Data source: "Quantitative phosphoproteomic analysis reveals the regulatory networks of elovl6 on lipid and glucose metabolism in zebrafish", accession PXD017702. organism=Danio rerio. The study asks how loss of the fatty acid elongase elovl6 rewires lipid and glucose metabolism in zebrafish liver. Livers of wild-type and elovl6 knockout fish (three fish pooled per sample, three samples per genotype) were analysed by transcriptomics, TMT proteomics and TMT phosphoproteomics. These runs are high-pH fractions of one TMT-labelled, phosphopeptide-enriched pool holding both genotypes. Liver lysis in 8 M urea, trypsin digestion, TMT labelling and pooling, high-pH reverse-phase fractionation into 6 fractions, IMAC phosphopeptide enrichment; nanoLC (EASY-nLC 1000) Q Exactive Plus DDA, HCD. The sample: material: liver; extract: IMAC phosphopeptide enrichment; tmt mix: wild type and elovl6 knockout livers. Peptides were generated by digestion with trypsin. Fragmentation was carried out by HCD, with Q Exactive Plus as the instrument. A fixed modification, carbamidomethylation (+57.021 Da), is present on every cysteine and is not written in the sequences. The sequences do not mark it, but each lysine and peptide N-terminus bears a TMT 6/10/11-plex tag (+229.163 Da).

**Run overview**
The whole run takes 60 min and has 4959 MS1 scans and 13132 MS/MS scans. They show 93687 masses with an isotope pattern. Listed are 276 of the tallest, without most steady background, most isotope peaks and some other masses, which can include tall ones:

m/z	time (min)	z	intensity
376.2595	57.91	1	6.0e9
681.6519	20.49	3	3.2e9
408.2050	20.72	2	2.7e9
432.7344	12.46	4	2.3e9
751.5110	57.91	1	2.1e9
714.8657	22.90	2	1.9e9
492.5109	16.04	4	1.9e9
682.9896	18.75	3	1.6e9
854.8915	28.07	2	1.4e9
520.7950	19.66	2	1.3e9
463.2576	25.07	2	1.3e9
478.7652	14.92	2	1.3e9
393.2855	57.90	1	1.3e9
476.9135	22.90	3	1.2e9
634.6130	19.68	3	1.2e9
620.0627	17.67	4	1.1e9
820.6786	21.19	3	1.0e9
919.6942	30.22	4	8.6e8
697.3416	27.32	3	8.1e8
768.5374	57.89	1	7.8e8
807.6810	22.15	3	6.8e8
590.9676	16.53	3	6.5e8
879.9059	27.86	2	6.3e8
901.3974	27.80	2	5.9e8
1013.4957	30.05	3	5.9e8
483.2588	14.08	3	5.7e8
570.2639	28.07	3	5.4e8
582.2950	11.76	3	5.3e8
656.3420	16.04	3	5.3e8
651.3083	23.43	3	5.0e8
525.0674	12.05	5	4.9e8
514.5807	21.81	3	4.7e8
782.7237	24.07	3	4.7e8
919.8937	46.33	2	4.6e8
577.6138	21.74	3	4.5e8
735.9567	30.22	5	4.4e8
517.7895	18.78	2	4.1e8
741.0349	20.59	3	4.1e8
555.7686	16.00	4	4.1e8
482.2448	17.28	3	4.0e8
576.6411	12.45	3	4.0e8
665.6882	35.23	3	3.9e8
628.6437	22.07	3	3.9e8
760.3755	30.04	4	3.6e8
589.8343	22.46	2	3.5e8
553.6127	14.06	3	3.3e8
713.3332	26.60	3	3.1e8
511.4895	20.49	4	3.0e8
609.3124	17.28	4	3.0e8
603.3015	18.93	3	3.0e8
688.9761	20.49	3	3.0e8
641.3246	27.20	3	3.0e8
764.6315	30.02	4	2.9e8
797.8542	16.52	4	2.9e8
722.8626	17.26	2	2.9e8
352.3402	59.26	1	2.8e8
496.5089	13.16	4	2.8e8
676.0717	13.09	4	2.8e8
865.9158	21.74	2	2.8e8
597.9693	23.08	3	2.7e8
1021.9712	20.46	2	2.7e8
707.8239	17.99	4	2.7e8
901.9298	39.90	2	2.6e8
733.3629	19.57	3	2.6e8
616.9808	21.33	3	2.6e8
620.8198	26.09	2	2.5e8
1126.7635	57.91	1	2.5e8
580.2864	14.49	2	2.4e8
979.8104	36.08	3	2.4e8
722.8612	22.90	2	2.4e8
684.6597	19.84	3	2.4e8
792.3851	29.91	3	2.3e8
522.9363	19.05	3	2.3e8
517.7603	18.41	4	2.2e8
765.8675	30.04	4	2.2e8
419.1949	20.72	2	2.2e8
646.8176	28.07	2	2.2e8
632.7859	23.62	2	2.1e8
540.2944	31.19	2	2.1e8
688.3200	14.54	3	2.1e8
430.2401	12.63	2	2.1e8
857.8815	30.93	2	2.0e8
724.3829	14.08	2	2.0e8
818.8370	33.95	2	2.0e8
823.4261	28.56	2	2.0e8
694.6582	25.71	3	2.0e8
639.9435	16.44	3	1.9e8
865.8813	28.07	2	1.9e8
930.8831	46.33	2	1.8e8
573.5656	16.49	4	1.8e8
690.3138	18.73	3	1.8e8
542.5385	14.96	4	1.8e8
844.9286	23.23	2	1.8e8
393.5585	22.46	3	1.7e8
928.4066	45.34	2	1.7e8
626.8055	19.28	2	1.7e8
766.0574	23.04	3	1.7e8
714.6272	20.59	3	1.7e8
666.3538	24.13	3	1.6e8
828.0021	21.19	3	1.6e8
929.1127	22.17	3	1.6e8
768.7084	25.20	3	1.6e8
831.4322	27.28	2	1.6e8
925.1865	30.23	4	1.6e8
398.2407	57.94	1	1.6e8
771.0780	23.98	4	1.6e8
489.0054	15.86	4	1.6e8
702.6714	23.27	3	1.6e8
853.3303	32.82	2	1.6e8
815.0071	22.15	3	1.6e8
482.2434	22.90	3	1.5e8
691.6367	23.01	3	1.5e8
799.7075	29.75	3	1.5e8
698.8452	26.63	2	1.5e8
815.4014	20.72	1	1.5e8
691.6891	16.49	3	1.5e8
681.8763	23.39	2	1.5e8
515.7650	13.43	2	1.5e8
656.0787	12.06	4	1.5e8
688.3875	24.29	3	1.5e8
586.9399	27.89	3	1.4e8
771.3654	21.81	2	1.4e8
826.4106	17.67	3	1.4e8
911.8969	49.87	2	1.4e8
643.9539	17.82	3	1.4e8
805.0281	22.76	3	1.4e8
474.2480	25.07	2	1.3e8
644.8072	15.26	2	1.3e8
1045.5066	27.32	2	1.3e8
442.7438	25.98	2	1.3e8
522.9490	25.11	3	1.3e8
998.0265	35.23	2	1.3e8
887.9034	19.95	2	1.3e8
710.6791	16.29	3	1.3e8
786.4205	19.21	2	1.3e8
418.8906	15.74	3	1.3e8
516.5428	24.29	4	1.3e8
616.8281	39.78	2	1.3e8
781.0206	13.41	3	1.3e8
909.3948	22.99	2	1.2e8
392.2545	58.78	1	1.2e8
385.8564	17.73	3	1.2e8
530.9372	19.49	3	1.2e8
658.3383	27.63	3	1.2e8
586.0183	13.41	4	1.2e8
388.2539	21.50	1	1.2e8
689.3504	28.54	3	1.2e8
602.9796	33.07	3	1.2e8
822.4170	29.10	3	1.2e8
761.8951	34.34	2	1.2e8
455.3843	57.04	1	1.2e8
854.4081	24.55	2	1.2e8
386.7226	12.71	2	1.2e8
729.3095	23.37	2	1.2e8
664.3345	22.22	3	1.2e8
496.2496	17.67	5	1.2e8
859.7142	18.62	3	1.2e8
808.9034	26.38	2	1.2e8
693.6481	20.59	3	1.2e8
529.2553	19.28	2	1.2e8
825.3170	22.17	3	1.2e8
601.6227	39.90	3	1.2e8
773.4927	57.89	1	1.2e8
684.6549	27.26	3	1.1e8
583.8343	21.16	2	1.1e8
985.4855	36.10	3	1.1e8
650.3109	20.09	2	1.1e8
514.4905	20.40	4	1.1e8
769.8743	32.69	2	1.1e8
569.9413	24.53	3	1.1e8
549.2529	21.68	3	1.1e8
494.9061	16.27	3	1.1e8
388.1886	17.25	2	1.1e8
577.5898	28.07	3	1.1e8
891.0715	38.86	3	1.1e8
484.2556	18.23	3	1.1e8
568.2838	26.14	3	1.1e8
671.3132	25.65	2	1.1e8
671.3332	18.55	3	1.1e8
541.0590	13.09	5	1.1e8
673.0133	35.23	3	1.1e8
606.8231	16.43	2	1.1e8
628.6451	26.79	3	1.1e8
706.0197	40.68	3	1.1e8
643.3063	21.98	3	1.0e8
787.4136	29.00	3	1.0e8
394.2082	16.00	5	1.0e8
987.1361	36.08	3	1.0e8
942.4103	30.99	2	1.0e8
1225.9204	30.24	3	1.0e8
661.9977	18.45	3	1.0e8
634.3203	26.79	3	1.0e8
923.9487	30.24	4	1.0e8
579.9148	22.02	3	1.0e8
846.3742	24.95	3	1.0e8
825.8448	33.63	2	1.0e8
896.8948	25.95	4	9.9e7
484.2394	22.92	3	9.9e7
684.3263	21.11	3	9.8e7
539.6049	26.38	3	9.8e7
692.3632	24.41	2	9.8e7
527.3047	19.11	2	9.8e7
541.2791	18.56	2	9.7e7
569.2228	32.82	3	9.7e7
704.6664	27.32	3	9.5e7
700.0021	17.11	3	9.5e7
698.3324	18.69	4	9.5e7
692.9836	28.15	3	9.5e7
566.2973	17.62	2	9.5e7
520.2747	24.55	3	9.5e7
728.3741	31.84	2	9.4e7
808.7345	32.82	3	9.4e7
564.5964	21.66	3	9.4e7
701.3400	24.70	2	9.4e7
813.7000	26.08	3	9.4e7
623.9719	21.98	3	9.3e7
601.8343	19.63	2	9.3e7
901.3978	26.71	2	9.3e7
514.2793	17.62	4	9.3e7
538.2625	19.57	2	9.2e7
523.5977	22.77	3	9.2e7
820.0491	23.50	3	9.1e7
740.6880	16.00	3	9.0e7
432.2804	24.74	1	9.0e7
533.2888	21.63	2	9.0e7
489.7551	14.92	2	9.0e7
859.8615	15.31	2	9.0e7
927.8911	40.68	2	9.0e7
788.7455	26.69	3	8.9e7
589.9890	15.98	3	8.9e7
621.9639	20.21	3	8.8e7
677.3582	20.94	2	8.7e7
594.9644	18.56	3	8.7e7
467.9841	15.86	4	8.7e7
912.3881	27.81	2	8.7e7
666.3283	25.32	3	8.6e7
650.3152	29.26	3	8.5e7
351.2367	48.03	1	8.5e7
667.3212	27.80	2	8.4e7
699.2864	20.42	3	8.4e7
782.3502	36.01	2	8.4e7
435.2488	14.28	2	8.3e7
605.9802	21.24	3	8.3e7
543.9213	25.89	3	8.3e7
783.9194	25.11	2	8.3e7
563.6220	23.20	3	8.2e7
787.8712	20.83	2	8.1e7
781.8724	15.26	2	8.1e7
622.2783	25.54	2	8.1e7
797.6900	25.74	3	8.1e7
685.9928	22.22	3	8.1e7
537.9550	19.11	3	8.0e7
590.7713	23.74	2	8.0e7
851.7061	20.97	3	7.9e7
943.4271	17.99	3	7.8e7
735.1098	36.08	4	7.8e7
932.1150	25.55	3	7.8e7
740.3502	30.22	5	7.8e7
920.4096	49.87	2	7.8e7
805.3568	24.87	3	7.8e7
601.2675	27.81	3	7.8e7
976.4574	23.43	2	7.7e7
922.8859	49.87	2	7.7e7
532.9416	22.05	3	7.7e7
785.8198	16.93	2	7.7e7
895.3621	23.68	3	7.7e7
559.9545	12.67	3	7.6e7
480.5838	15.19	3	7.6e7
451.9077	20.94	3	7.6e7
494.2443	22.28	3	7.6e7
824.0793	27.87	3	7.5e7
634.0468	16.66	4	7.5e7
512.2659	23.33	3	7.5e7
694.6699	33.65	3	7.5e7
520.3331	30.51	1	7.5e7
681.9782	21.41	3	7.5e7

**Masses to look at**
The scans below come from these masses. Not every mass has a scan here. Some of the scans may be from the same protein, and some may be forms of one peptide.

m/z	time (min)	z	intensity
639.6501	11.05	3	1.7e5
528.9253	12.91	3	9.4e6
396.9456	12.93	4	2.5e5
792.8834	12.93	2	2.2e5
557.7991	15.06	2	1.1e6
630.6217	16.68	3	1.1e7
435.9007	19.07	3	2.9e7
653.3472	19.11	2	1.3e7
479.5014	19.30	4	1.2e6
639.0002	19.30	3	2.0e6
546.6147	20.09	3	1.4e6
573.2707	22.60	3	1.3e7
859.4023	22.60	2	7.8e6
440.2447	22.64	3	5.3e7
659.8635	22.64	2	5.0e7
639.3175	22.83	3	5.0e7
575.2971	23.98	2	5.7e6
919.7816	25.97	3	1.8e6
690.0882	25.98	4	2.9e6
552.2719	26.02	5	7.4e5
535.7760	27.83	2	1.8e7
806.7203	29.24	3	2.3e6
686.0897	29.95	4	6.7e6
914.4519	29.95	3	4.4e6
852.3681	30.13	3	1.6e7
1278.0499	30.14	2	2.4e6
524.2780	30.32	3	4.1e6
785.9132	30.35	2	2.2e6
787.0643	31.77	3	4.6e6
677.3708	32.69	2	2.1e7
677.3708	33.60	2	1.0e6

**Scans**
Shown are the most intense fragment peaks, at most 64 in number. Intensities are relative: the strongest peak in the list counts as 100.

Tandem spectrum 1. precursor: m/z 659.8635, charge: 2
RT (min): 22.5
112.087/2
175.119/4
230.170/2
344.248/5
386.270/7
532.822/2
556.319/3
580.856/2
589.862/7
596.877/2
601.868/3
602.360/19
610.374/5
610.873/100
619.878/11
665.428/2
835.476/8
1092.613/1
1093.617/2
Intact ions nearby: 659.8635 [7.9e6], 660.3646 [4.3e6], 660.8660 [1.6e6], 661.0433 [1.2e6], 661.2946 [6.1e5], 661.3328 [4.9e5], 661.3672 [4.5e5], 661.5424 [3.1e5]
Best candidate: RPLS(+79.97)GPNIR
Assignment confidence: 0.90
Next best: none found
Source protein: non-specific serine/threonine protein kinase (pak4, F1QZR2)
Assigned peaks: immonium R-NH3 at 112.09, y1 at 175.12, intact tag at 230.17, b1 at 386.27, y5 at 556.32, precursor-H3PO4 2+ at 610.87, b4-H3PO4 at 665.43, y8-H3PO4 at 835.48

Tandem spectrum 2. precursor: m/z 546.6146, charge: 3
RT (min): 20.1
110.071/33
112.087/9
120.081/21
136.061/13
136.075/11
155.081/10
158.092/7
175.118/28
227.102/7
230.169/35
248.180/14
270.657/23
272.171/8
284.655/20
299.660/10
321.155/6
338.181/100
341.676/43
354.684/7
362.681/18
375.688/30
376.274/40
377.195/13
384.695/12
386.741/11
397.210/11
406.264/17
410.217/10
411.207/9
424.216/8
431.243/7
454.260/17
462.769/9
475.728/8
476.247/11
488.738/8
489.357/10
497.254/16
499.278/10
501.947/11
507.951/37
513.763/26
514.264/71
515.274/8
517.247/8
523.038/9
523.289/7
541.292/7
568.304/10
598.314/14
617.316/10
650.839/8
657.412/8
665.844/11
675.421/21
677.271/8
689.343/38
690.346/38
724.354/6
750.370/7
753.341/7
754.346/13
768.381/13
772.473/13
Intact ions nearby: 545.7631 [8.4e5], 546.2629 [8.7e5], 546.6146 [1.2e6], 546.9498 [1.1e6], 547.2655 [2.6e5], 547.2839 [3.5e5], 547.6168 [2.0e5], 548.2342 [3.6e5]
Best candidate: SHSGTS(+79.97)PEGLK
Assignment confidence: 0.75
Next best: SHSGT(+79.97)SPEGLK, probability 0.25
The peaks do not settle the modification site.
Source protein: RalBP1-associated Eps domain-containing protein 1 isoform X1 (reps1, A0A8M2B7S1)
Assigned peaks for the first candidate: immonium H at 110.07, intact tag at 230.17, b4 2+ at 299.66, y1 at 376.27, b6-H3PO4 2+ at 384.70, y5 2+ at 386.74, b2 at 454.26, y2 at 489.36, b3 at 541.29, b4 at 598.31, y4-H2O at 657.41, y4 at 675.42, b6-H3PO4 at 768.38, y5 at 772.47

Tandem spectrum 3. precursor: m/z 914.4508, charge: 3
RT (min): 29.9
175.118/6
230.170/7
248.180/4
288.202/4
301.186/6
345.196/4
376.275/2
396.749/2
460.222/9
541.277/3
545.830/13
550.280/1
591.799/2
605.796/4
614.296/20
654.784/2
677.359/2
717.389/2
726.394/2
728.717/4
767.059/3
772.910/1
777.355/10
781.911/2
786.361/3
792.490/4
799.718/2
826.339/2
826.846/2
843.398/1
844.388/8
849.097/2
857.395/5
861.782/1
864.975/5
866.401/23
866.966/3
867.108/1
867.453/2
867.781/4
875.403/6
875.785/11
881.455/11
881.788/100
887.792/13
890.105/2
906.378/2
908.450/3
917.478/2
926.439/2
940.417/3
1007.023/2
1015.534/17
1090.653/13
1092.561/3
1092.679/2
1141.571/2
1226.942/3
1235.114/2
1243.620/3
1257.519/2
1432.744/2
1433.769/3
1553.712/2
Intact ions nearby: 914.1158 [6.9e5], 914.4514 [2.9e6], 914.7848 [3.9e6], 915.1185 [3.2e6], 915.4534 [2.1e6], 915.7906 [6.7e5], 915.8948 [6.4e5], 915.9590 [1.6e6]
Best candidate: DDAT(+79.97)PVRDEPMDGAAVPYKR
Assignment confidence: 0.90
Next best: none found
Source protein: E3 ubiquitin-protein ligase RBBP6 isoform 1 (rbbp6, E7EXE9)
Assigned peaks: y1 at 175.12, intact tag at 230.17, b1 at 345.20, y4 2+ at 396.75, b2 at 460.22, b8-H3PO4 2+ at 541.28, y8 2+ at 545.83, b9-H3PO4 2+ at 605.80, b4-H3PO4 at 614.30, b9 2+ at 654.78, y11 2+ at 717.39, y12-H2O 2+ at 772.91, b12-H3PO4 2+ at 777.36, y12 2+ at 781.91, y4 at 792.49, y19 3+ at 799.72, b12 2+ at 826.34, b12 2+ M+1 at 826.85, precursor-H3PO4 3+ at 881.79, precursor-H2O 3+ at 908.45, y14 2+ at 917.48, b16-H3PO4 2+ at 926.44, y16-NH3 2+ at 1007.02, y16 2+ at 1015.53, y8 at 1090.65, b19-H3PO4 2+ at 1235.11, y11 at 1433.77, b12-H3PO4 at 1553.71

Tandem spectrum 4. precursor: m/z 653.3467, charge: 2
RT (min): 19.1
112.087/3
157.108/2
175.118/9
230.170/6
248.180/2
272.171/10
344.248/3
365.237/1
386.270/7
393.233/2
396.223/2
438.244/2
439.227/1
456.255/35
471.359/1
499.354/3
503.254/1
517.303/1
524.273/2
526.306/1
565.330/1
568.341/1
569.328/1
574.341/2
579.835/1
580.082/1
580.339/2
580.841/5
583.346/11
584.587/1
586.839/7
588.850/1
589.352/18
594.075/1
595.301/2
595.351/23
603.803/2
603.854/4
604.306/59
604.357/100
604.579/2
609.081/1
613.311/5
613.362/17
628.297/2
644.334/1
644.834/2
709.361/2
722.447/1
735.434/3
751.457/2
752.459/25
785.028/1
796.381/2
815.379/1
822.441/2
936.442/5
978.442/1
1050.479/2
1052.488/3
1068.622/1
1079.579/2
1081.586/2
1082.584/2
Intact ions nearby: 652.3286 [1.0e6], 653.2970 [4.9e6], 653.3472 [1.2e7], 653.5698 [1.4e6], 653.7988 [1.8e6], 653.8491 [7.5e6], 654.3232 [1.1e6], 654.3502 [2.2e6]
Best candidate: RIPSS(+79.97)PPSR
Assignment confidence: 0.90
Next best: RIPS(+79.97)SPPSR, probability 0.05
The peaks do not settle the modification site.
Source protein: E3 ubiquitin-protein ligase RBBP6 isoform 1 (rbbp6, E7EXE9)
Assigned peaks for the first candidate: immonium R-NH3 at 112.09, y1-H2O at 157.11, y1 at 175.12, intact tag at 230.17, b1 at 386.27, y4-H2O at 438.24, y4-NH3 at 439.23, y4 at 456.26, a2 at 471.36, b2 at 499.35, b8-H3PO4 2+ at 517.30, precursor-H3PO4 2+ at 604.36, precursor-H2O 2+ at 644.33, precursor-NH3 2+ at 644.83, y7-H3PO4 at 709.36, b5-H3PO4 at 752.46, y8-H3PO4 at 822.44

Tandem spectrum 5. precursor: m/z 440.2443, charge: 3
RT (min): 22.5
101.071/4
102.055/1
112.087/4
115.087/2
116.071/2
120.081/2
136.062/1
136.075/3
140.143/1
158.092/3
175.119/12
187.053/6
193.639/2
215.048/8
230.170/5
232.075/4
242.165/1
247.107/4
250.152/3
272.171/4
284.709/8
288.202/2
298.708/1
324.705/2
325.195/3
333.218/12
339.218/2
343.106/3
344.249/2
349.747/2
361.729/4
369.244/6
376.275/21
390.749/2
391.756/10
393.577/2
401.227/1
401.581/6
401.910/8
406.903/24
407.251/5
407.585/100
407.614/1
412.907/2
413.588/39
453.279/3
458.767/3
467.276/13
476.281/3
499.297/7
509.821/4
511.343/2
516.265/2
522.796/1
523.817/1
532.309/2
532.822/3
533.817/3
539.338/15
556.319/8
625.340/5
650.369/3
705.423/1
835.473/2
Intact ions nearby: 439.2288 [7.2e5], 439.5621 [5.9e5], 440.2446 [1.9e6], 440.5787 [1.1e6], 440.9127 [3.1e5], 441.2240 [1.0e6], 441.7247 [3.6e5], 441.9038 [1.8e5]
Best candidate: RPLS(+79.97)GPNIR
Assignment confidence: 0.99
Next best: none found
Source protein: non-specific serine/threonine protein kinase (pak4, F1QZR2)
Assigned peaks: immonium R-NH3 at 112.09, y1-NH3 at 158.09, y1 at 175.12, b1 2+ at 193.64, intact tag at 230.17, b2 2+ at 242.17, y4 2+ at 250.15, y2 at 288.20, b3 2+ at 298.71, b4-H3PO4 2+ at 333.22, b5-H3PO4 2+ at 361.73, precursor-H3PO4 3+ at 407.59, b7-H3PO4 2+ at 467.28, y4 at 499.30, b7 2+ at 516.27, b8-H3PO4 2+ at 523.82, y5 at 556.32, y6-H3PO4 at 625.34, y8-H3PO4 at 835.47

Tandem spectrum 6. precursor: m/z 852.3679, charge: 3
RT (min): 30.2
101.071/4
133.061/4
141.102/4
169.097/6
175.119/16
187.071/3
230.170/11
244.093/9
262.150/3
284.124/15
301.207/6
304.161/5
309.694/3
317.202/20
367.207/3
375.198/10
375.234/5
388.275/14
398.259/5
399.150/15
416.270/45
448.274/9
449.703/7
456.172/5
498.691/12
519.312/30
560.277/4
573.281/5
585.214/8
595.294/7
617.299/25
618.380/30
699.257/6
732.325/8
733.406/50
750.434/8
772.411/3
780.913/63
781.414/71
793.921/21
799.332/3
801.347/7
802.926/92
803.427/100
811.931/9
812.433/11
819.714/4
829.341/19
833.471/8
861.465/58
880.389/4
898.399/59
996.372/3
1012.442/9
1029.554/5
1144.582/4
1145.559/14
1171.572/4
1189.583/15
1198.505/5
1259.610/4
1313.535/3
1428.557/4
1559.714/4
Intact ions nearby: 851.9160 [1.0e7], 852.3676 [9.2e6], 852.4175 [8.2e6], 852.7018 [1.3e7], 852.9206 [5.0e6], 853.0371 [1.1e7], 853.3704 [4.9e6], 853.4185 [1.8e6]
Best candidate: AFAVDQPADDGENPS(+79.97)DGGQAER
Assignment confidence: 0.99
Next best: none found
Source protein: RalBP1-associated Eps domain-containing protein 1 isoform X1 (reps1, A0A8M2B7S1)
Assigned peaks: immonium Q at 101.07, y1 at 175.12, intact tag at 230.17, internal PAD at 284.12, b1 at 301.21, y2 at 304.16, y3 at 375.20, internal PADD at 399.15, b2 at 448.27, y9-H3PO4 2+ at 449.70, internal PADDG at 456.17, y9 2+ at 498.69, b3 at 519.31, y5 at 560.28, internal PADDGE at 585.21, y6 at 617.30, b4 at 618.38, y7 at 732.33, b5 at 733.41, y8-H3PO4 at 801.35, precursor-H3PO4 3+ at 819.71, a6 at 833.47, b6 at 861.47, y9-H3PO4 at 898.40, y9 at 996.37, y10-H3PO4 at 1012.44, b8 at 1029.55, b9 at 1144.58, y12-H3PO4 at 1198.51, b10 at 1259.61, y13-H3PO4 at 1313.54, y14-H3PO4 at 1428.56, b13 at 1559.71

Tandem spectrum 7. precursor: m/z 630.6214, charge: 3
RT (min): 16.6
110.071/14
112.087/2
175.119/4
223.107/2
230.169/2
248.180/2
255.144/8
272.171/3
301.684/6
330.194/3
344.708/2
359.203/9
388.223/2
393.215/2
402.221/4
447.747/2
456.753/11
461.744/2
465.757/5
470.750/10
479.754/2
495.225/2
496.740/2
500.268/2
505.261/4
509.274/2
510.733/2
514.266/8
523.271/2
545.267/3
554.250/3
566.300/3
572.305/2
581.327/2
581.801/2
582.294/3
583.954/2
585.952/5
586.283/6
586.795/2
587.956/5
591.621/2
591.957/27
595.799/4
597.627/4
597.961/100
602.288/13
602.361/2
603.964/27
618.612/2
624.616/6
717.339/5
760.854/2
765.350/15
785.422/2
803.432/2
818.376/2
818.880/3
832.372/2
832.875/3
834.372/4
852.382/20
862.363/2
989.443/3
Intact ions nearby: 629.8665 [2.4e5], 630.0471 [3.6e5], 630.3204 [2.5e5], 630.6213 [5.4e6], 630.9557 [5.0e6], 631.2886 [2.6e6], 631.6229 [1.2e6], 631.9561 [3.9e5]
Best candidate: RFS(+79.97)GGSHSYGGESPR
Assignment confidence: 0.98
Next best: none found
Source protein: CRK SH3-binding GNRP (rapgef1a, A0A8M2BED2)
Assigned peaks: immonium H at 110.07, immonium R-NH3 at 112.09, y1 at 175.12, intact tag at 230.17, y2-NH3 at 255.14, y2 at 272.17, b3-H3PO4 2+ at 301.68, b4-H3PO4 2+ at 330.19, y3 at 359.20, b6-H3PO4 2+ at 402.22, b7-H3PO4 2+ at 470.75, y9 2+ at 495.23, b7-H2O 2+ at 510.73, b8-H3PO4 2+ at 514.27, y5 at 545.27, b8-H2O 2+ at 554.25, b9-H3PO4 2+ at 595.80, precursor-H3PO4 3+ at 597.96, y6 at 602.29, b3-H3PO4 at 602.36, precursor-H2O 3+ at 624.62, b12-H3PO4 2+ at 717.34, b13-H3PO4 2+ at 760.85, y7 at 765.35, b6-H3PO4 at 803.43, y8-H2O at 834.37, y8 at 852.38, y9 at 989.44

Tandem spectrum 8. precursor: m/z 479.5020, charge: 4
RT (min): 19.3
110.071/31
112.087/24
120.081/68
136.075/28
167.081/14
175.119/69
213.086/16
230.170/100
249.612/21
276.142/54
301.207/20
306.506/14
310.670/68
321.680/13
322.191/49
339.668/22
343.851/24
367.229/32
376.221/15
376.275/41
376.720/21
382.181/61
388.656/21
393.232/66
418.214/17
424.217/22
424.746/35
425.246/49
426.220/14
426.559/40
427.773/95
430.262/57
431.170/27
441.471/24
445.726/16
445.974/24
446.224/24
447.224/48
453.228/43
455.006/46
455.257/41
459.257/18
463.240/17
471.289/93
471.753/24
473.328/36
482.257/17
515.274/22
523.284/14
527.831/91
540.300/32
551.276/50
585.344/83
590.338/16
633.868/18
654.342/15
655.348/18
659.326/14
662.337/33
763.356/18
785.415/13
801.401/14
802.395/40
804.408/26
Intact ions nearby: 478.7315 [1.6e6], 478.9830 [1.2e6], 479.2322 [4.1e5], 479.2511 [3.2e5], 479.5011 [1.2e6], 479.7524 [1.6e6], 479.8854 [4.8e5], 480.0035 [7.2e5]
Best candidate: HDS(+79.97)PDLSPQRPK
Assignment confidence: 0.99
Next best: none found
Source protein: BUD13 homolog (bud13, F1QH05)
Assigned peaks: immonium H at 110.07, immonium R-NH3 at 112.09, intact tag at 230.17, b3-H3PO4 2+ at 276.14, b1 at 367.23, y1 at 376.28, b5-H3PO4 2+ at 382.18, y5 2+ at 427.77, b5 2+ at 431.17, precursor-H3PO4 4+ at 455.01, precursor-H3PO4 4+ M+1 at 455.26, y6 2+ at 471.29, y2 at 473.33, b2 at 482.26, y7 2+ at 527.83, b3-H3PO4 at 551.28, y8 2+ at 585.34, y9 2+ at 633.87, b5-H3PO4 at 763.36

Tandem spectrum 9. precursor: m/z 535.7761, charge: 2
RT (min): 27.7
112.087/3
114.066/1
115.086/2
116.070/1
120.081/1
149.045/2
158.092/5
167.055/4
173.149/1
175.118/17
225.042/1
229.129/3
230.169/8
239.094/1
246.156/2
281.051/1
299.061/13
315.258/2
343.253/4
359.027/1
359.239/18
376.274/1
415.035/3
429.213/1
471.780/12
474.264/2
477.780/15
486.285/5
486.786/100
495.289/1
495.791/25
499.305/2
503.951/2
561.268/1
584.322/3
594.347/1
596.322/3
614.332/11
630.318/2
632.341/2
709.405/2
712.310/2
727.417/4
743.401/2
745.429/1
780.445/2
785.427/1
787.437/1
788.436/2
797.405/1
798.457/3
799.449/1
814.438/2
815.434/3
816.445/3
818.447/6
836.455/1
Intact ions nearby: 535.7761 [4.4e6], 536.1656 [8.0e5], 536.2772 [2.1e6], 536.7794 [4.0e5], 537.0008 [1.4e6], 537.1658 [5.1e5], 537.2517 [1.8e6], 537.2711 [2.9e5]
Best candidate: LS(+79.97)SDLAR
Assignment confidence: 0.55
Next best: LSS(+79.97)DLAR, probability 0.45
The peaks do not settle the modification site.
Source protein: E3 ubiquitin-protein ligase RBBP6 isoform 1 (rbbp6, E7EXE9)
Assigned peaks for the first candidate: immonium R-NH3 at 112.09, y1-NH3 at 158.09, y1 at 175.12, y2-NH3 at 229.13, intact tag at 230.17, y2 at 246.16, a1 at 315.26, b1 at 343.25, y3 at 359.24, y4 at 474.26, precursor-H3PO4 2+ at 486.79, b3-H3PO4 at 499.31, b4-H3PO4 at 614.33, y6-H3PO4 at 630.32, b4 at 712.31, b5-H3PO4 at 727.42, b6-H3PO4 at 798.46

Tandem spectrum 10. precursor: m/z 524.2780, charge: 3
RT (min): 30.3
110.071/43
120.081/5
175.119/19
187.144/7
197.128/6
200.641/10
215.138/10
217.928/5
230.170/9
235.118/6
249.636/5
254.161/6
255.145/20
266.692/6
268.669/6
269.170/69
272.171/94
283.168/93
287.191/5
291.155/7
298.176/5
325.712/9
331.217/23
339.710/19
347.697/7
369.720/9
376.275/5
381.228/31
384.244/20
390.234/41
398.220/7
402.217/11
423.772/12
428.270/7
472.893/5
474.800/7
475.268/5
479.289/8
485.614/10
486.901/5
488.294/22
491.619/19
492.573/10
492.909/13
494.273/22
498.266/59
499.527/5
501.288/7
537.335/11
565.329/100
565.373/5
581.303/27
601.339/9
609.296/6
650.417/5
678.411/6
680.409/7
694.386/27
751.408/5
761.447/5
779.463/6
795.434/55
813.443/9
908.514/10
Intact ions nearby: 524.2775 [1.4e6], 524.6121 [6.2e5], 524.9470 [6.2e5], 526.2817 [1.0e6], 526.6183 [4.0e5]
Best candidate: TPHITLT(+79.97)PEPR
Assignment confidence: 0.99
Next best: none found
Source protein: E3 ubiquitin-protein ligase RBBP6 isoform 1 (rbbp6, E7EXE9)
Assigned peaks: immonium H at 110.07, y1 at 175.12, internal IT-CO at 187.14, internal IT-H2O at 197.13, internal IT at 215.14, intact tag at 230.17, internal PH at 235.12, y4 2+ at 249.64, y2-H2O at 254.16, y2-NH3 at 255.15, y2 at 272.17, b3 2+ at 283.17, y5-H3PO4 2+ at 291.16, b1 at 331.22, b4 2+ at 339.71, y6-H3PO4 2+ at 347.70, b5-H2O 2+ at 381.23, b5 2+ at 390.23, y7-H3PO4 2+ at 398.22, b2 at 428.27, b7-H3PO4 2+ at 488.29, precursor-H3PO4 3+ at 491.62, y4 at 498.27, a3 at 537.34, b3 at 565.33, y5-H3PO4 at 581.30, b9-H3PO4 2+ at 601.34, a4 at 650.42, b4 at 678.41, y6-H3PO4 at 694.39, b5-H2O at 761.45, b5 at 779.46, y7-H3PO4 at 795.43, y8-H3PO4 at 908.51

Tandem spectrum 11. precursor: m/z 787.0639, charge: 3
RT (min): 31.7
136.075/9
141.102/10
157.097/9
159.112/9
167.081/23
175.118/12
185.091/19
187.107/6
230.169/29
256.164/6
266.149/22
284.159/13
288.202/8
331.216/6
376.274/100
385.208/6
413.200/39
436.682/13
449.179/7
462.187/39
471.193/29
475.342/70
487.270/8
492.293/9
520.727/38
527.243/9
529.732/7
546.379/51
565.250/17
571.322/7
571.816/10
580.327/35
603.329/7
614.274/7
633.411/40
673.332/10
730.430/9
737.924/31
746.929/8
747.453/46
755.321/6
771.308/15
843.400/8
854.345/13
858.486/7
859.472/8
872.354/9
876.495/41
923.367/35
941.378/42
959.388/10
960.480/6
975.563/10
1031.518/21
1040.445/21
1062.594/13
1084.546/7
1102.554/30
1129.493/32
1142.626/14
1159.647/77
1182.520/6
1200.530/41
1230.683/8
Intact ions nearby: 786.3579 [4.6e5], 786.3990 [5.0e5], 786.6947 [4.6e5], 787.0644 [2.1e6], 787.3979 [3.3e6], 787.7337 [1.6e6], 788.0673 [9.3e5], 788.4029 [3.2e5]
Best candidate: TSS(+79.97)ADTSVAAPSVENSAVK
Assignment confidence: 0.50
Next best: TS(+79.97)SADTSVAAPSVENSAVK, probability 0.50
The peaks do not settle the modification site.
Source protein: E3 ubiquitin-protein ligase RBBP6 isoform 1 (rbbp6, E7EXE9)
Assigned peaks for the first candidate: internal PS-CO at 157.10, internal SV-CO at 159.11, internal PS-H2O at 167.08, internal PS at 185.09, internal SV at 187.11, intact tag at 230.17, internal PSV-H2O at 266.15, internal PSV at 284.16, b1 at 331.22, y1 at 376.27, internal PSVE at 413.20, y2 at 475.34, b3-H3PO4 at 487.27, internal PSVEN at 527.24, y3 at 546.38, y9-H2O 2+ at 571.32, y9-NH3 2+ at 571.82, y9 2+ at 580.33, internal PSVENS at 614.27, y4 at 633.41, b5-H3PO4 at 673.33, y5-NH3 at 730.43, y5 at 747.45, b5 at 771.31, b6-H2O at 854.35, y6-H2O at 858.49, y6-NH3 at 859.47, b6 at 872.35, y6 at 876.50, b7-H2O at 941.38, b7 at 959.39, b8-H3PO4 at 960.48, y7 at 975.56, b9-H3PO4 at 1031.52, b8-H2O at 1040.45, y8 at 1062.59, b10-H3PO4 at 1102.55, b9 at 1129.49, y9-NH3 at 1142.63, y9 at 1159.65, b10-H2O at 1182.52, b10 at 1200.53, y10 at 1230.68

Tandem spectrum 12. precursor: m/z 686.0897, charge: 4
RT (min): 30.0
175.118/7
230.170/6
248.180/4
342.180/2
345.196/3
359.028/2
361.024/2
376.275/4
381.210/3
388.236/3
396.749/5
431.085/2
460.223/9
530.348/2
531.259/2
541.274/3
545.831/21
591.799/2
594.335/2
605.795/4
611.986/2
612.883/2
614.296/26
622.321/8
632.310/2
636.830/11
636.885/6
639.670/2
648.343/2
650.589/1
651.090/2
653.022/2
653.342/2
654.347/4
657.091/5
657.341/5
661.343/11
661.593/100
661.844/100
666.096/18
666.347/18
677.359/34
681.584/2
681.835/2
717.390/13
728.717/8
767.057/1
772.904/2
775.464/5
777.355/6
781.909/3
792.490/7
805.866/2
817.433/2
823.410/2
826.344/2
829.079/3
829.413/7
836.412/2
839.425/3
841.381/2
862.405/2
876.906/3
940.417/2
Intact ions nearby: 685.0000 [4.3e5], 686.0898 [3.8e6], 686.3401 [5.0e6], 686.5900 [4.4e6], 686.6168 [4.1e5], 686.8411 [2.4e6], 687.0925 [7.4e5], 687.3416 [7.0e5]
Same neutral mass as scan 3, at another charge and at about the same time. The peaks in common include scan 3's b2, b12 2+, y1, y4, y4 2+, y8 2+, y11 2+ and y12 2+.
Best candidate: DDAT(+79.97)PVRDEPMDGAAVPYKR
Assignment confidence: 0.99
Next best: none found
Source protein: E3 ubiquitin-protein ligase RBBP6 isoform 1 (rbbp6, E7EXE9)
Assigned peaks: y1 at 175.12, intact tag at 230.17, b1 at 345.20, y4-NH3 2+ at 388.24, y4 2+ at 396.75, b2 at 460.22, b3 at 531.26, b8-H3PO4 2+ at 541.27, y8 2+ at 545.83, y9-H2O 2+ at 594.34, b9-H3PO4 2+ at 605.80, y14 3+ at 611.99, b4-H3PO4 at 614.30, precursor-H3PO4 4+ at 661.59, precursor-H3PO4 4+ M+1 at 661.84, y16 3+ at 677.36, precursor-H2O 4+ at 681.58, precursor-NH3 4+ at 681.84, y11 2+ at 717.39, y12-H2O 2+ at 772.90, y4-NH3 at 775.46, b12-H3PO4 2+ at 777.36, y12 2+ at 781.91, y4 at 792.49, b13-H3PO4 2+ at 805.87, b12 2+ at 826.34, y13 2+ at 839.43, b14-H3PO4 2+ at 841.38, b15-H3PO4 2+ at 876.91

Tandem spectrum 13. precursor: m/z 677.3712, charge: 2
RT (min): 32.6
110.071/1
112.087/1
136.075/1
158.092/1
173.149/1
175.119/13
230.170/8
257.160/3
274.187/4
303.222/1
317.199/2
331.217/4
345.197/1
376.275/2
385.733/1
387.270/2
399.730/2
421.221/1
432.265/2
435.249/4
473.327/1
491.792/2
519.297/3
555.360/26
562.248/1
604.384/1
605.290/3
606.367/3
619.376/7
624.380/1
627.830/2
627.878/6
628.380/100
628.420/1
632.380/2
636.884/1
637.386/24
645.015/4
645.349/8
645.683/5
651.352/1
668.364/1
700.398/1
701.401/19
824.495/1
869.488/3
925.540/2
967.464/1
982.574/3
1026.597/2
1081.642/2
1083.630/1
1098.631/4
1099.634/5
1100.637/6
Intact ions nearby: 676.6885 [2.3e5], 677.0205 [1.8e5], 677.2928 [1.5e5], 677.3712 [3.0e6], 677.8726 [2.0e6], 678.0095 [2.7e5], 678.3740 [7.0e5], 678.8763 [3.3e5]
Best candidate: TTSIS(+79.97)PALVR
Assignment confidence: 0.99
Next best: none found
Source protein: non-specific serine/threonine protein kinase (tnikb, A0A8M2BA19)
Assigned peaks: immonium R-NH3 at 112.09, y1-NH3 at 158.09, y1 at 175.12, intact tag at 230.17, y2-NH3 at 257.16, y2 at 274.19, a1 at 303.22, b1 at 331.22, y3 at 387.27, b2 at 432.27, b3 at 519.30, y5 at 555.36, a4 at 604.38, y6-H3PO4 at 624.38, precursor-H3PO4 2+ at 628.38, b4 at 632.38, precursor-H2O 2+ at 668.36, b5-H3PO4 at 701.40, y8-H3PO4 at 824.50, b7-H3PO4 at 869.49, y9-H3PO4 at 925.54, b7 at 967.46, b8-H3PO4 at 982.57, b9-H3PO4 at 1081.64

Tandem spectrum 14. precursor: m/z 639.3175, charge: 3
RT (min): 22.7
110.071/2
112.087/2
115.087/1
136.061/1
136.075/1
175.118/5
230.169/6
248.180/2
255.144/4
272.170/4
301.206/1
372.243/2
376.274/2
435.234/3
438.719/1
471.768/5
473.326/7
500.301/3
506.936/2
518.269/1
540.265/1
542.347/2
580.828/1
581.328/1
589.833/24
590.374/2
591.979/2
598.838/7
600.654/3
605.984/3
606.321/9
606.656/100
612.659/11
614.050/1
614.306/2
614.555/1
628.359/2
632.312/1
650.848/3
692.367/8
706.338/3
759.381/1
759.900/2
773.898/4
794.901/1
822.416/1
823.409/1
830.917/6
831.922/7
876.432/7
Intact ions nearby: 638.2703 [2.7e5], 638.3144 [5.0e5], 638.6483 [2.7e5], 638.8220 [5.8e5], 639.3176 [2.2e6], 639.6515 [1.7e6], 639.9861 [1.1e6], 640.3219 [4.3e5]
Best candidate: AAQQTGRPFNT(+79.97)YPR
Assignment confidence: 0.99
Next best: none found
Source protein: non-specific serine/threonine protein kinase (pak4, F1QZR2)
Assigned peaks: immonium R-NH3 at 112.09, immonium Y at 136.08, y1 at 175.12, intact tag at 230.17, y2-NH3 at 255.14, y2 at 272.17, b1 at 301.21, b2 at 372.24, y3 at 435.23, y7-H3PO4 2+ at 438.72, b7 2+ at 471.77, b3 at 500.30, y4-H3PO4 at 518.27, precursor-H3PO4 3+ at 606.66, b4 at 628.36, y5-H3PO4 at 632.31, b10 2+ at 650.85, b11-H3PO4 2+ at 692.37, y13-H3PO4 2+ at 759.38, b12-H3PO4 2+ at 773.90, y7-H3PO4 at 876.43

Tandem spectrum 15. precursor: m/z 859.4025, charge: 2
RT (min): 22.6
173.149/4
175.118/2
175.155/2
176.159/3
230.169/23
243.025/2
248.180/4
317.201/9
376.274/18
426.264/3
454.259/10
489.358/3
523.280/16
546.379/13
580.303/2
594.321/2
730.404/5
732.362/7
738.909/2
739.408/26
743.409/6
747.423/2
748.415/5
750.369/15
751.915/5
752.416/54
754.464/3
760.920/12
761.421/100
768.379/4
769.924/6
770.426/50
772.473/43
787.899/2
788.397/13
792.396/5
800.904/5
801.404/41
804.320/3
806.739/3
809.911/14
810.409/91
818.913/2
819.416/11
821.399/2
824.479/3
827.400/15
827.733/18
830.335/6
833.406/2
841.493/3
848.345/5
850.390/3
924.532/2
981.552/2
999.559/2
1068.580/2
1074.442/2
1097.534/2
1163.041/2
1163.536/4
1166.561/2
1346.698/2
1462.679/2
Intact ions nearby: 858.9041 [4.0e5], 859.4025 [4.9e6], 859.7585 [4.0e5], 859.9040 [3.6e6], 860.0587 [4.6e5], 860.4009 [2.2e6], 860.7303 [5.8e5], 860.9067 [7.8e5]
Best candidate: SHS(+79.97)GTS(+79.97)PEGLK
Assignment confidence: 0.95
Next best: none found
Source protein: RalBP1-associated Eps domain-containing protein 1 isoform X1 (reps1, A0A8M2B7S1)
Assigned peaks: intact tag at 230.17, b1 at 317.20, y1 at 376.27, a2 at 426.26, b2 at 454.26, y2 at 489.36, b3-H3PO4 at 523.28, y3 at 546.38, b4-H3PO4 at 580.30, y5-H2O at 754.46, y5 at 772.47, precursor-H3PO4 2+ at 810.41, y6-H3PO4 at 841.49, b6-H3PO4 at 848.35, precursor-H2O 2+ at 850.39, y8-H3PO4 at 999.56, b8-H3PO4 at 1074.44, y8 at 1097.53, y9-H3PO4 at 1166.56

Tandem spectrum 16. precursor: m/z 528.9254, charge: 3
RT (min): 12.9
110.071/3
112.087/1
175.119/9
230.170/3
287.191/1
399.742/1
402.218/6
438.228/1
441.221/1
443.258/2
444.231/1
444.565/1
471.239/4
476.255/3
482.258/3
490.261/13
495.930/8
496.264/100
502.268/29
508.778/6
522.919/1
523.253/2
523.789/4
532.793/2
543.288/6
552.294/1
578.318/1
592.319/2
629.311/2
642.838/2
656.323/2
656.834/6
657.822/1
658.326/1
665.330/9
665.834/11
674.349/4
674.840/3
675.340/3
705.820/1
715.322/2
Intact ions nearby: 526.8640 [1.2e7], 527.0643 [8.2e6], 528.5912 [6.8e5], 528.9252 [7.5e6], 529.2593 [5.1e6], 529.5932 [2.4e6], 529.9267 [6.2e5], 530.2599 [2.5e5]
Best candidate: GDS(+79.97)MSKHER
Assignment confidence: 0.99
Next best: none found
Source protein: Endonuclease/exonuclease/phosphatase family domain-containing protein 1 (eepd1, Q6TEQ0)
Assigned peaks: immonium H at 110.07, immonium R-NH3 at 112.09, y1 at 175.12, intact tag at 230.17, b1 at 287.19, y4 2+ at 399.74, b2 at 402.22, y3 at 441.22, y5 2+ at 443.26, b3-H3PO4 at 471.24, precursor-H3PO4 3+ at 496.26, y6 2+ at 508.78, precursor-H2O 3+ at 522.92, precursor-NH3 3+ at 523.25, b6-H3PO4 2+ at 523.79, y7-H3PO4 2+ at 543.29, b7-H3PO4 2+ at 592.32, b8-H3PO4 2+ at 656.83, b8 2+ at 705.82

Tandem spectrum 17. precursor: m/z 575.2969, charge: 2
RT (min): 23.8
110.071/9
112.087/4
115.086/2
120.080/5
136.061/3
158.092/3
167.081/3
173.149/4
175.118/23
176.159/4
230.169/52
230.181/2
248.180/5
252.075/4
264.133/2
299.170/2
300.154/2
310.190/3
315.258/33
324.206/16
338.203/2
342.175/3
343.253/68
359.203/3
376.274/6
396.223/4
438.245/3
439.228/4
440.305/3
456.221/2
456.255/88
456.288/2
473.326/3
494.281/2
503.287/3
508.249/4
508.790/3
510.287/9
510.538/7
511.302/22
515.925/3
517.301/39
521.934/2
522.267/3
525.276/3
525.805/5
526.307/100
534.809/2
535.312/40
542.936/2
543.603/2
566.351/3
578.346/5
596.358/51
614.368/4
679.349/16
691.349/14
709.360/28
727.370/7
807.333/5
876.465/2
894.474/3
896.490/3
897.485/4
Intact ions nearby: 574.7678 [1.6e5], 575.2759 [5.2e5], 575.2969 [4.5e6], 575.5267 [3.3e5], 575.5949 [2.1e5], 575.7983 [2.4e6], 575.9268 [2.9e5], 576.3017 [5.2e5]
Against scan 4, the neutral mass is about 156.10 Da lighter. Shared peaks include that scan's y1 and y4. Shifted by that mass: that scan's b2 to 343.25 (b1 here).
Best candidate: IPSS(+79.97)PPSR
Assignment confidence: 0.75
Next best: none found
Source protein: E3 ubiquitin-protein ligase RBBP6 isoform 1 (rbbp6, E7EXE9), if the peptide is right
Assigned peaks: immonium R-NH3 at 112.09, y1-NH3 at 158.09, y1 at 175.12, intact tag at 230.17, a1 at 315.26, y3-NH3 at 342.18, b1 at 343.25, y3 at 359.20, y4-H2O at 438.25, y4-NH3 at 439.23, b2 at 440.31, y4 at 456.26, y5-H3PO4 at 525.28, precursor-H3PO4 2+ at 526.31, b4-H3PO4 at 596.36, y7-H3PO4 at 709.36, y7 at 807.33

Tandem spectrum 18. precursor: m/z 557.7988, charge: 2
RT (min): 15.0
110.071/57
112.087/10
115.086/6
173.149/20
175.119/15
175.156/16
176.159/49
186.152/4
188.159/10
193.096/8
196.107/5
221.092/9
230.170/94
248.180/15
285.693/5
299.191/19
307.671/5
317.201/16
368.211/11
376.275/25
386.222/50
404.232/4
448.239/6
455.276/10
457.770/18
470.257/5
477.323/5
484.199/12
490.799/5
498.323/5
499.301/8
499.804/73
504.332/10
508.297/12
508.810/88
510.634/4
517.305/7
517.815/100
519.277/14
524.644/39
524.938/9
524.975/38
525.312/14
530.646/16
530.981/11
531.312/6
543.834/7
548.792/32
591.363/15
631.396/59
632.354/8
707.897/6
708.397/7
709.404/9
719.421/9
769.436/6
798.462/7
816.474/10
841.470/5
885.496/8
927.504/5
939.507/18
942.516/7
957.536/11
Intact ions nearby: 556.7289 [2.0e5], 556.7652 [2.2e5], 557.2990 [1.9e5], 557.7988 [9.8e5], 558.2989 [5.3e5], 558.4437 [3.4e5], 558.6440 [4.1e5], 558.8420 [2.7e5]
Best candidate: not identified

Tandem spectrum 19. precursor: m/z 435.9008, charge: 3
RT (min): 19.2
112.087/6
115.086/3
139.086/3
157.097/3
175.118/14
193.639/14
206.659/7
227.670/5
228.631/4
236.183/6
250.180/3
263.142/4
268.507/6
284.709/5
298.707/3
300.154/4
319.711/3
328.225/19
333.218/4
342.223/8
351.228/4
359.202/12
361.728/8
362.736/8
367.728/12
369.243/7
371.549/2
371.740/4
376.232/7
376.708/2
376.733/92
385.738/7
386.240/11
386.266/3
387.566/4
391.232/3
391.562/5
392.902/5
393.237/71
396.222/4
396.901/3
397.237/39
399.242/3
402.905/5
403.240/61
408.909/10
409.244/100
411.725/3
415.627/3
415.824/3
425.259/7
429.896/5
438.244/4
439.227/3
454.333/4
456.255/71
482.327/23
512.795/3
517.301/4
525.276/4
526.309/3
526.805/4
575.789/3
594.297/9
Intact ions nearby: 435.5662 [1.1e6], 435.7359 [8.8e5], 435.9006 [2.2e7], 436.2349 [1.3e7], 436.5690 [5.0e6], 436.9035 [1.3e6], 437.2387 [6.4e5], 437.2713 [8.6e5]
The same neutral mass as scan 4, in a different charge state and at about the same time. Recurring here: scan 4's b1, y1 and y4.
Best candidate: RIPSS(+79.97)PPSR
Assignment confidence: 0.98
Next best: none found
Source protein: E3 ubiquitin-protein ligase RBBP6 isoform 1 (rbbp6, E7EXE9)
Assigned peaks: immonium R-NH3 at 112.09, y1 at 175.12, b1 2+ at 193.64, y4 2+ at 228.63, b2 2+ at 250.18, y5-H3PO4 2+ at 263.14, b3 2+ at 298.71, b4-H2O 2+ at 333.22, b4 2+ at 342.22, y3 at 359.20, b5-H3PO4 2+ at 376.73, b1 at 386.27, precursor-H3PO4 3+ at 403.24, y8-H3PO4 2+ at 411.73, b6-H3PO4 2+ at 425.26, precursor-H2O 3+ at 429.90, y4-H2O at 438.24, y4-NH3 at 439.23, y4 at 456.26, b2-NH3 at 482.33, b8-H3PO4 2+ at 517.30, y5-H3PO4 at 525.28

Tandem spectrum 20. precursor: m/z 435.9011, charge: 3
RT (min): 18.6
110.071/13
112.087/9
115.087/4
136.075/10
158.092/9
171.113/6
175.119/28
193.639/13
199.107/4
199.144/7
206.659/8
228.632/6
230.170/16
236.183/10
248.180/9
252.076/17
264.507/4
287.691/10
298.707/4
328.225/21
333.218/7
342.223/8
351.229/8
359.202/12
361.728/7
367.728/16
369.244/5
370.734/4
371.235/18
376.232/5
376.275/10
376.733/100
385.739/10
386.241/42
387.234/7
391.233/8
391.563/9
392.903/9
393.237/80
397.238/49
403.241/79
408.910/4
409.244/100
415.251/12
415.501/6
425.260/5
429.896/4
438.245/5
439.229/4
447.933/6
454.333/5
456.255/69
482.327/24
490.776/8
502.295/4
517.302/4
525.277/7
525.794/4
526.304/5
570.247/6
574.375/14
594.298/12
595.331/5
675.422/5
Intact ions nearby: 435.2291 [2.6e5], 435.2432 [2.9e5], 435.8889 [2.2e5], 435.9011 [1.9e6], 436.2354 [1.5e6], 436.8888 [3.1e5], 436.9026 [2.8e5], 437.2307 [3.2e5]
Same precursor as scan 19. Shared peaks include that scan's b1 2+, b3 2+, b4 2+, y1, y3, y4 and y4 2+.
Best candidate: RIPSS(+79.97)PPSR
Assignment confidence: 0.95
Next best: RIPS(+79.97)SPPSR, probability 0.05
The peaks do not settle the modification site.
Source protein: E3 ubiquitin-protein ligase RBBP6 isoform 1 (rbbp6, E7EXE9)
Assigned peaks for the first candidate: immonium R-NH3 at 112.09, y1-NH3 at 158.09, y1 at 175.12, b1 2+ at 193.64, y4 2+ at 228.63, intact tag at 230.17, b3 2+ at 298.71, b4-H2O 2+ at 333.22, b4 2+ at 342.22, y3 at 359.20, b5-H3PO4 2+ at 376.73, precursor-H3PO4 3+ at 403.24, b6-H3PO4 2+ at 425.26, precursor-H2O 3+ at 429.90, y4-H2O at 438.25, y4-NH3 at 439.23, y4 at 456.26, b2-NH3 at 482.33, b8-H3PO4 2+ at 517.30, y5-H3PO4 at 525.28

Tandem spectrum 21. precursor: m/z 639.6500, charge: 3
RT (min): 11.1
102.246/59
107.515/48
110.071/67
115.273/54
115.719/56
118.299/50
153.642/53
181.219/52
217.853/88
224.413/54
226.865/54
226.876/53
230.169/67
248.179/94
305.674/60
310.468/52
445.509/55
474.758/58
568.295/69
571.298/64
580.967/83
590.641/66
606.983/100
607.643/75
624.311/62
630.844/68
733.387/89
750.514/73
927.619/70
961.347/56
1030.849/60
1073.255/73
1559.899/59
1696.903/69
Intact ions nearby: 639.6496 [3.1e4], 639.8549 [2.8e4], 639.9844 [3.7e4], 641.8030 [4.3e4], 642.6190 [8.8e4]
Best candidate: unknown

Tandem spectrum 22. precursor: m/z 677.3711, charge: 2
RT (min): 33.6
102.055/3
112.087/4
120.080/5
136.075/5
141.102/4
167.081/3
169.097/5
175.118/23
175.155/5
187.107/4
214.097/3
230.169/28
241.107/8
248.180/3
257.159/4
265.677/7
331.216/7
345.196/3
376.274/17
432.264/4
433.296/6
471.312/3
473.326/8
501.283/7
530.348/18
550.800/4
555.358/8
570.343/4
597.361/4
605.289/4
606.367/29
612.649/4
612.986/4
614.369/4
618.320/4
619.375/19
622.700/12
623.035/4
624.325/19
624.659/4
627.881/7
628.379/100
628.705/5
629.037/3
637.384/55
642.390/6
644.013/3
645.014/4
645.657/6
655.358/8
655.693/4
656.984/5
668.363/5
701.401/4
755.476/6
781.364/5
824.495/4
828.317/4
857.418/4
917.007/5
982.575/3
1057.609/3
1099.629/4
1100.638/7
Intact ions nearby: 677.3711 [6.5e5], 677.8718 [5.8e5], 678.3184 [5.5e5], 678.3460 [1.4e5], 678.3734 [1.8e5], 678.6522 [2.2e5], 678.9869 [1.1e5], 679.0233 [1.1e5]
Same precursor as scan 13. A modification may sit on another residue here, which would move the fragments between the two sites. Recurring here: scan 13's b1, b2, y1 and y5.
Best candidate: TTS(+79.97)ISPALVR
Assignment confidence: 0.98
Next best: none found
Source protein: non-specific serine/threonine protein kinase (tnikb, A0A8M2BA19)
Assigned peaks: immonium R-NH3 at 112.09, y1 at 175.12, intact tag at 230.17, y2-NH3 at 257.16, b1 at 331.22, b2 at 432.26, b3-H3PO4 at 501.28, y5 at 555.36, b4-H3PO4 at 614.37, precursor-H3PO4 2+ at 628.38, y6 at 642.39, precursor-H2O 2+ at 668.36, b5-H3PO4 at 701.40, y7 at 755.48, b5-H2O at 781.36, y8-H3PO4 at 824.50, b8-H3PO4 at 982.58

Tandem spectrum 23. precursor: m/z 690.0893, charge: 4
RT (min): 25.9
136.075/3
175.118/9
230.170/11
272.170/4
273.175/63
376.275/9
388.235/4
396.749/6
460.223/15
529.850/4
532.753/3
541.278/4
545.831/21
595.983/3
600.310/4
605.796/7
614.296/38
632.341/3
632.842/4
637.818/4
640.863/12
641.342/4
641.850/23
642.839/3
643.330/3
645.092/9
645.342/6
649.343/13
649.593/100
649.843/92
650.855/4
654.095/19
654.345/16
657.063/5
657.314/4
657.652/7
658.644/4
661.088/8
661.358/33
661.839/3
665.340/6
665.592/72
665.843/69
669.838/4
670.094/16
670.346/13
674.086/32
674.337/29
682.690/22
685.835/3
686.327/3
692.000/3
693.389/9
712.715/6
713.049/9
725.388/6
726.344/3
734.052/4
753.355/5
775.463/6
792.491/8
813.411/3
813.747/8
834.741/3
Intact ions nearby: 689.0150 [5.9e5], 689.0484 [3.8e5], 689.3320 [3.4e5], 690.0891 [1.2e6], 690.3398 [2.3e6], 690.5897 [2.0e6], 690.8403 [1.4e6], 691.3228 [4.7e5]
Compared with scan 3, the neutral mass is about 16.00 Da heavier. Recurring here: that scan's b2, y1, y4, y4 2+ and y8 2+. Shifted by that mass, divided by the ion's charge: that scan's y11 2+ to 725.39.
Best candidate: DDAT(+79.97)PVRDEPM(+15.99)DGAAVPYKR
Assignment confidence: 0.90
Next best: none found
Source protein: E3 ubiquitin-protein ligase RBBP6 isoform 1 (rbbp6, E7EXE9)
Assigned peaks: immonium Y at 136.08, y1 at 175.12, intact tag at 230.17, y4-NH3 2+ at 388.24, y4 2+ at 396.75, b2 at 460.22, b7 2+ at 532.75, b8-H3PO4 2+ at 541.28, y8 2+ at 545.83, b9-H3PO4 2+ at 605.80, b4-H3PO4 at 614.30, precursor-H3PO4 4+ at 665.59, precursor-H3PO4 4+ M+1 at 665.84, precursor-CH4SO 4+ at 674.09, precursor-CH4SO 4+ M+1 at 674.34, y16 3+ at 682.69, precursor-NH3 4+ at 685.84, y11-CH4SO 2+ at 693.39, y11 2+ at 725.39, y4-NH3 at 775.46, y4 at 792.49

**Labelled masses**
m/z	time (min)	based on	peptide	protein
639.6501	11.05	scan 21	unlabelled	-
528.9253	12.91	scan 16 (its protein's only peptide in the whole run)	GDS(+79.97)MSKHER	eepd1 (rests on one peptide)
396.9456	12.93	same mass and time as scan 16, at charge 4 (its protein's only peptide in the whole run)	GDS(+79.97)MSKHER	eepd1 (rests on one peptide)
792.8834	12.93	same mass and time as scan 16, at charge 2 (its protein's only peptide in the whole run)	GDS(+79.97)MSKHER	eepd1 (rests on one peptide)
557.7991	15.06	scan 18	unlabelled	-
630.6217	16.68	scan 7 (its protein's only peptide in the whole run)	RFS(+79.97)GGSHSYGGESPR	rapgef1a (rests on one peptide)
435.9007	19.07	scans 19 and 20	RIPSS(+79.97)PPSR	rbbp6
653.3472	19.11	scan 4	RIPSS(+79.97)PPSR (site uncertain)	rbbp6
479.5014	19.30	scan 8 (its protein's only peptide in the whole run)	HDS(+79.97)PDLSPQRPK	bud13 (rests on one peptide)
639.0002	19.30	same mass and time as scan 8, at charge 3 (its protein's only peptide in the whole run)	HDS(+79.97)PDLSPQRPK	bud13 (rests on one peptide)
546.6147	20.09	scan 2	SHSGTS(+79.97)PEGLK (site uncertain)	reps1
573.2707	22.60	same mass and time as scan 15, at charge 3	SHS(+79.97)GTS(+79.97)PEGLK	reps1
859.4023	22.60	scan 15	SHS(+79.97)GTS(+79.97)PEGLK	reps1
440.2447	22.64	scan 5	RPLS(+79.97)GPNIR	pak4
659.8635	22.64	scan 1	RPLS(+79.97)GPNIR	pak4
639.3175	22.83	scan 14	AAQQTGRPFNT(+79.97)YPR	pak4
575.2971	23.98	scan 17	IPSS(+79.97)PPSR (uncertain)	rbbp6, if the peptide is right
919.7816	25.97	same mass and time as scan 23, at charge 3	DDAT(+79.97)PVRDEPM(+15.99)DGAAVPYKR	rbbp6
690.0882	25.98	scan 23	DDAT(+79.97)PVRDEPM(+15.99)DGAAVPYKR	rbbp6
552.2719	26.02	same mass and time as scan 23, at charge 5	DDAT(+79.97)PVRDEPM(+15.99)DGAAVPYKR	rbbp6
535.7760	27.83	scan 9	LS(+79.97)SDLAR (site uncertain)	rbbp6
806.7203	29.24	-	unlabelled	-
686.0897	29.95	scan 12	DDAT(+79.97)PVRDEPMDGAAVPYKR	rbbp6
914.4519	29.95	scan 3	DDAT(+79.97)PVRDEPMDGAAVPYKR	rbbp6
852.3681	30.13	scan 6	AFAVDQPADDGENPS(+79.97)DGGQAER	reps1
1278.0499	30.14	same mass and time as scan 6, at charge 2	AFAVDQPADDGENPS(+79.97)DGGQAER	reps1
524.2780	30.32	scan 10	TPHITLT(+79.97)PEPR	rbbp6
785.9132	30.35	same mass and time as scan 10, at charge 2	TPHITLT(+79.97)PEPR	rbbp6
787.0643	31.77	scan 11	TSS(+79.97)ADTSVAAPSVENSAVK (site uncertain)	rbbp6
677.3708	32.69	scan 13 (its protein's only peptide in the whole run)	TTSIS(+79.97)PALVR	tnikb (rests on one peptide)
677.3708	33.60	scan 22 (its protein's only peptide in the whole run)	TTS(+79.97)ISPALVR	tnikb (rests on one peptide)

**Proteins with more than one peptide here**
- Scans 1, 5 and 14: 2 peptides of non-specific serine/threonine protein kinase (pak4, F1QZR2). These scans cover residues 236-244 and 257-270 of its 664 residues.
- Scans 2, 6 and 15: 2 peptides of RalBP1-associated Eps domain-containing protein 1 isoform X1 (reps1, A0A8M2B7S1). These scans cover residues 531-541 and 636-657 of its 791 residues.
- Scans 3, 4, 9, 10, 11, 12, 19, 20 and 23: 5 peptides of E3 ubiquitin-protein ligase RBBP6 isoform 1 (rbbp6, E7EXE9). These scans cover residues 992-1011, 1356-1374, 1518-1526, 1591-1601 and 1624-1630 of its 1766 residues. Scan 17 may belong here too.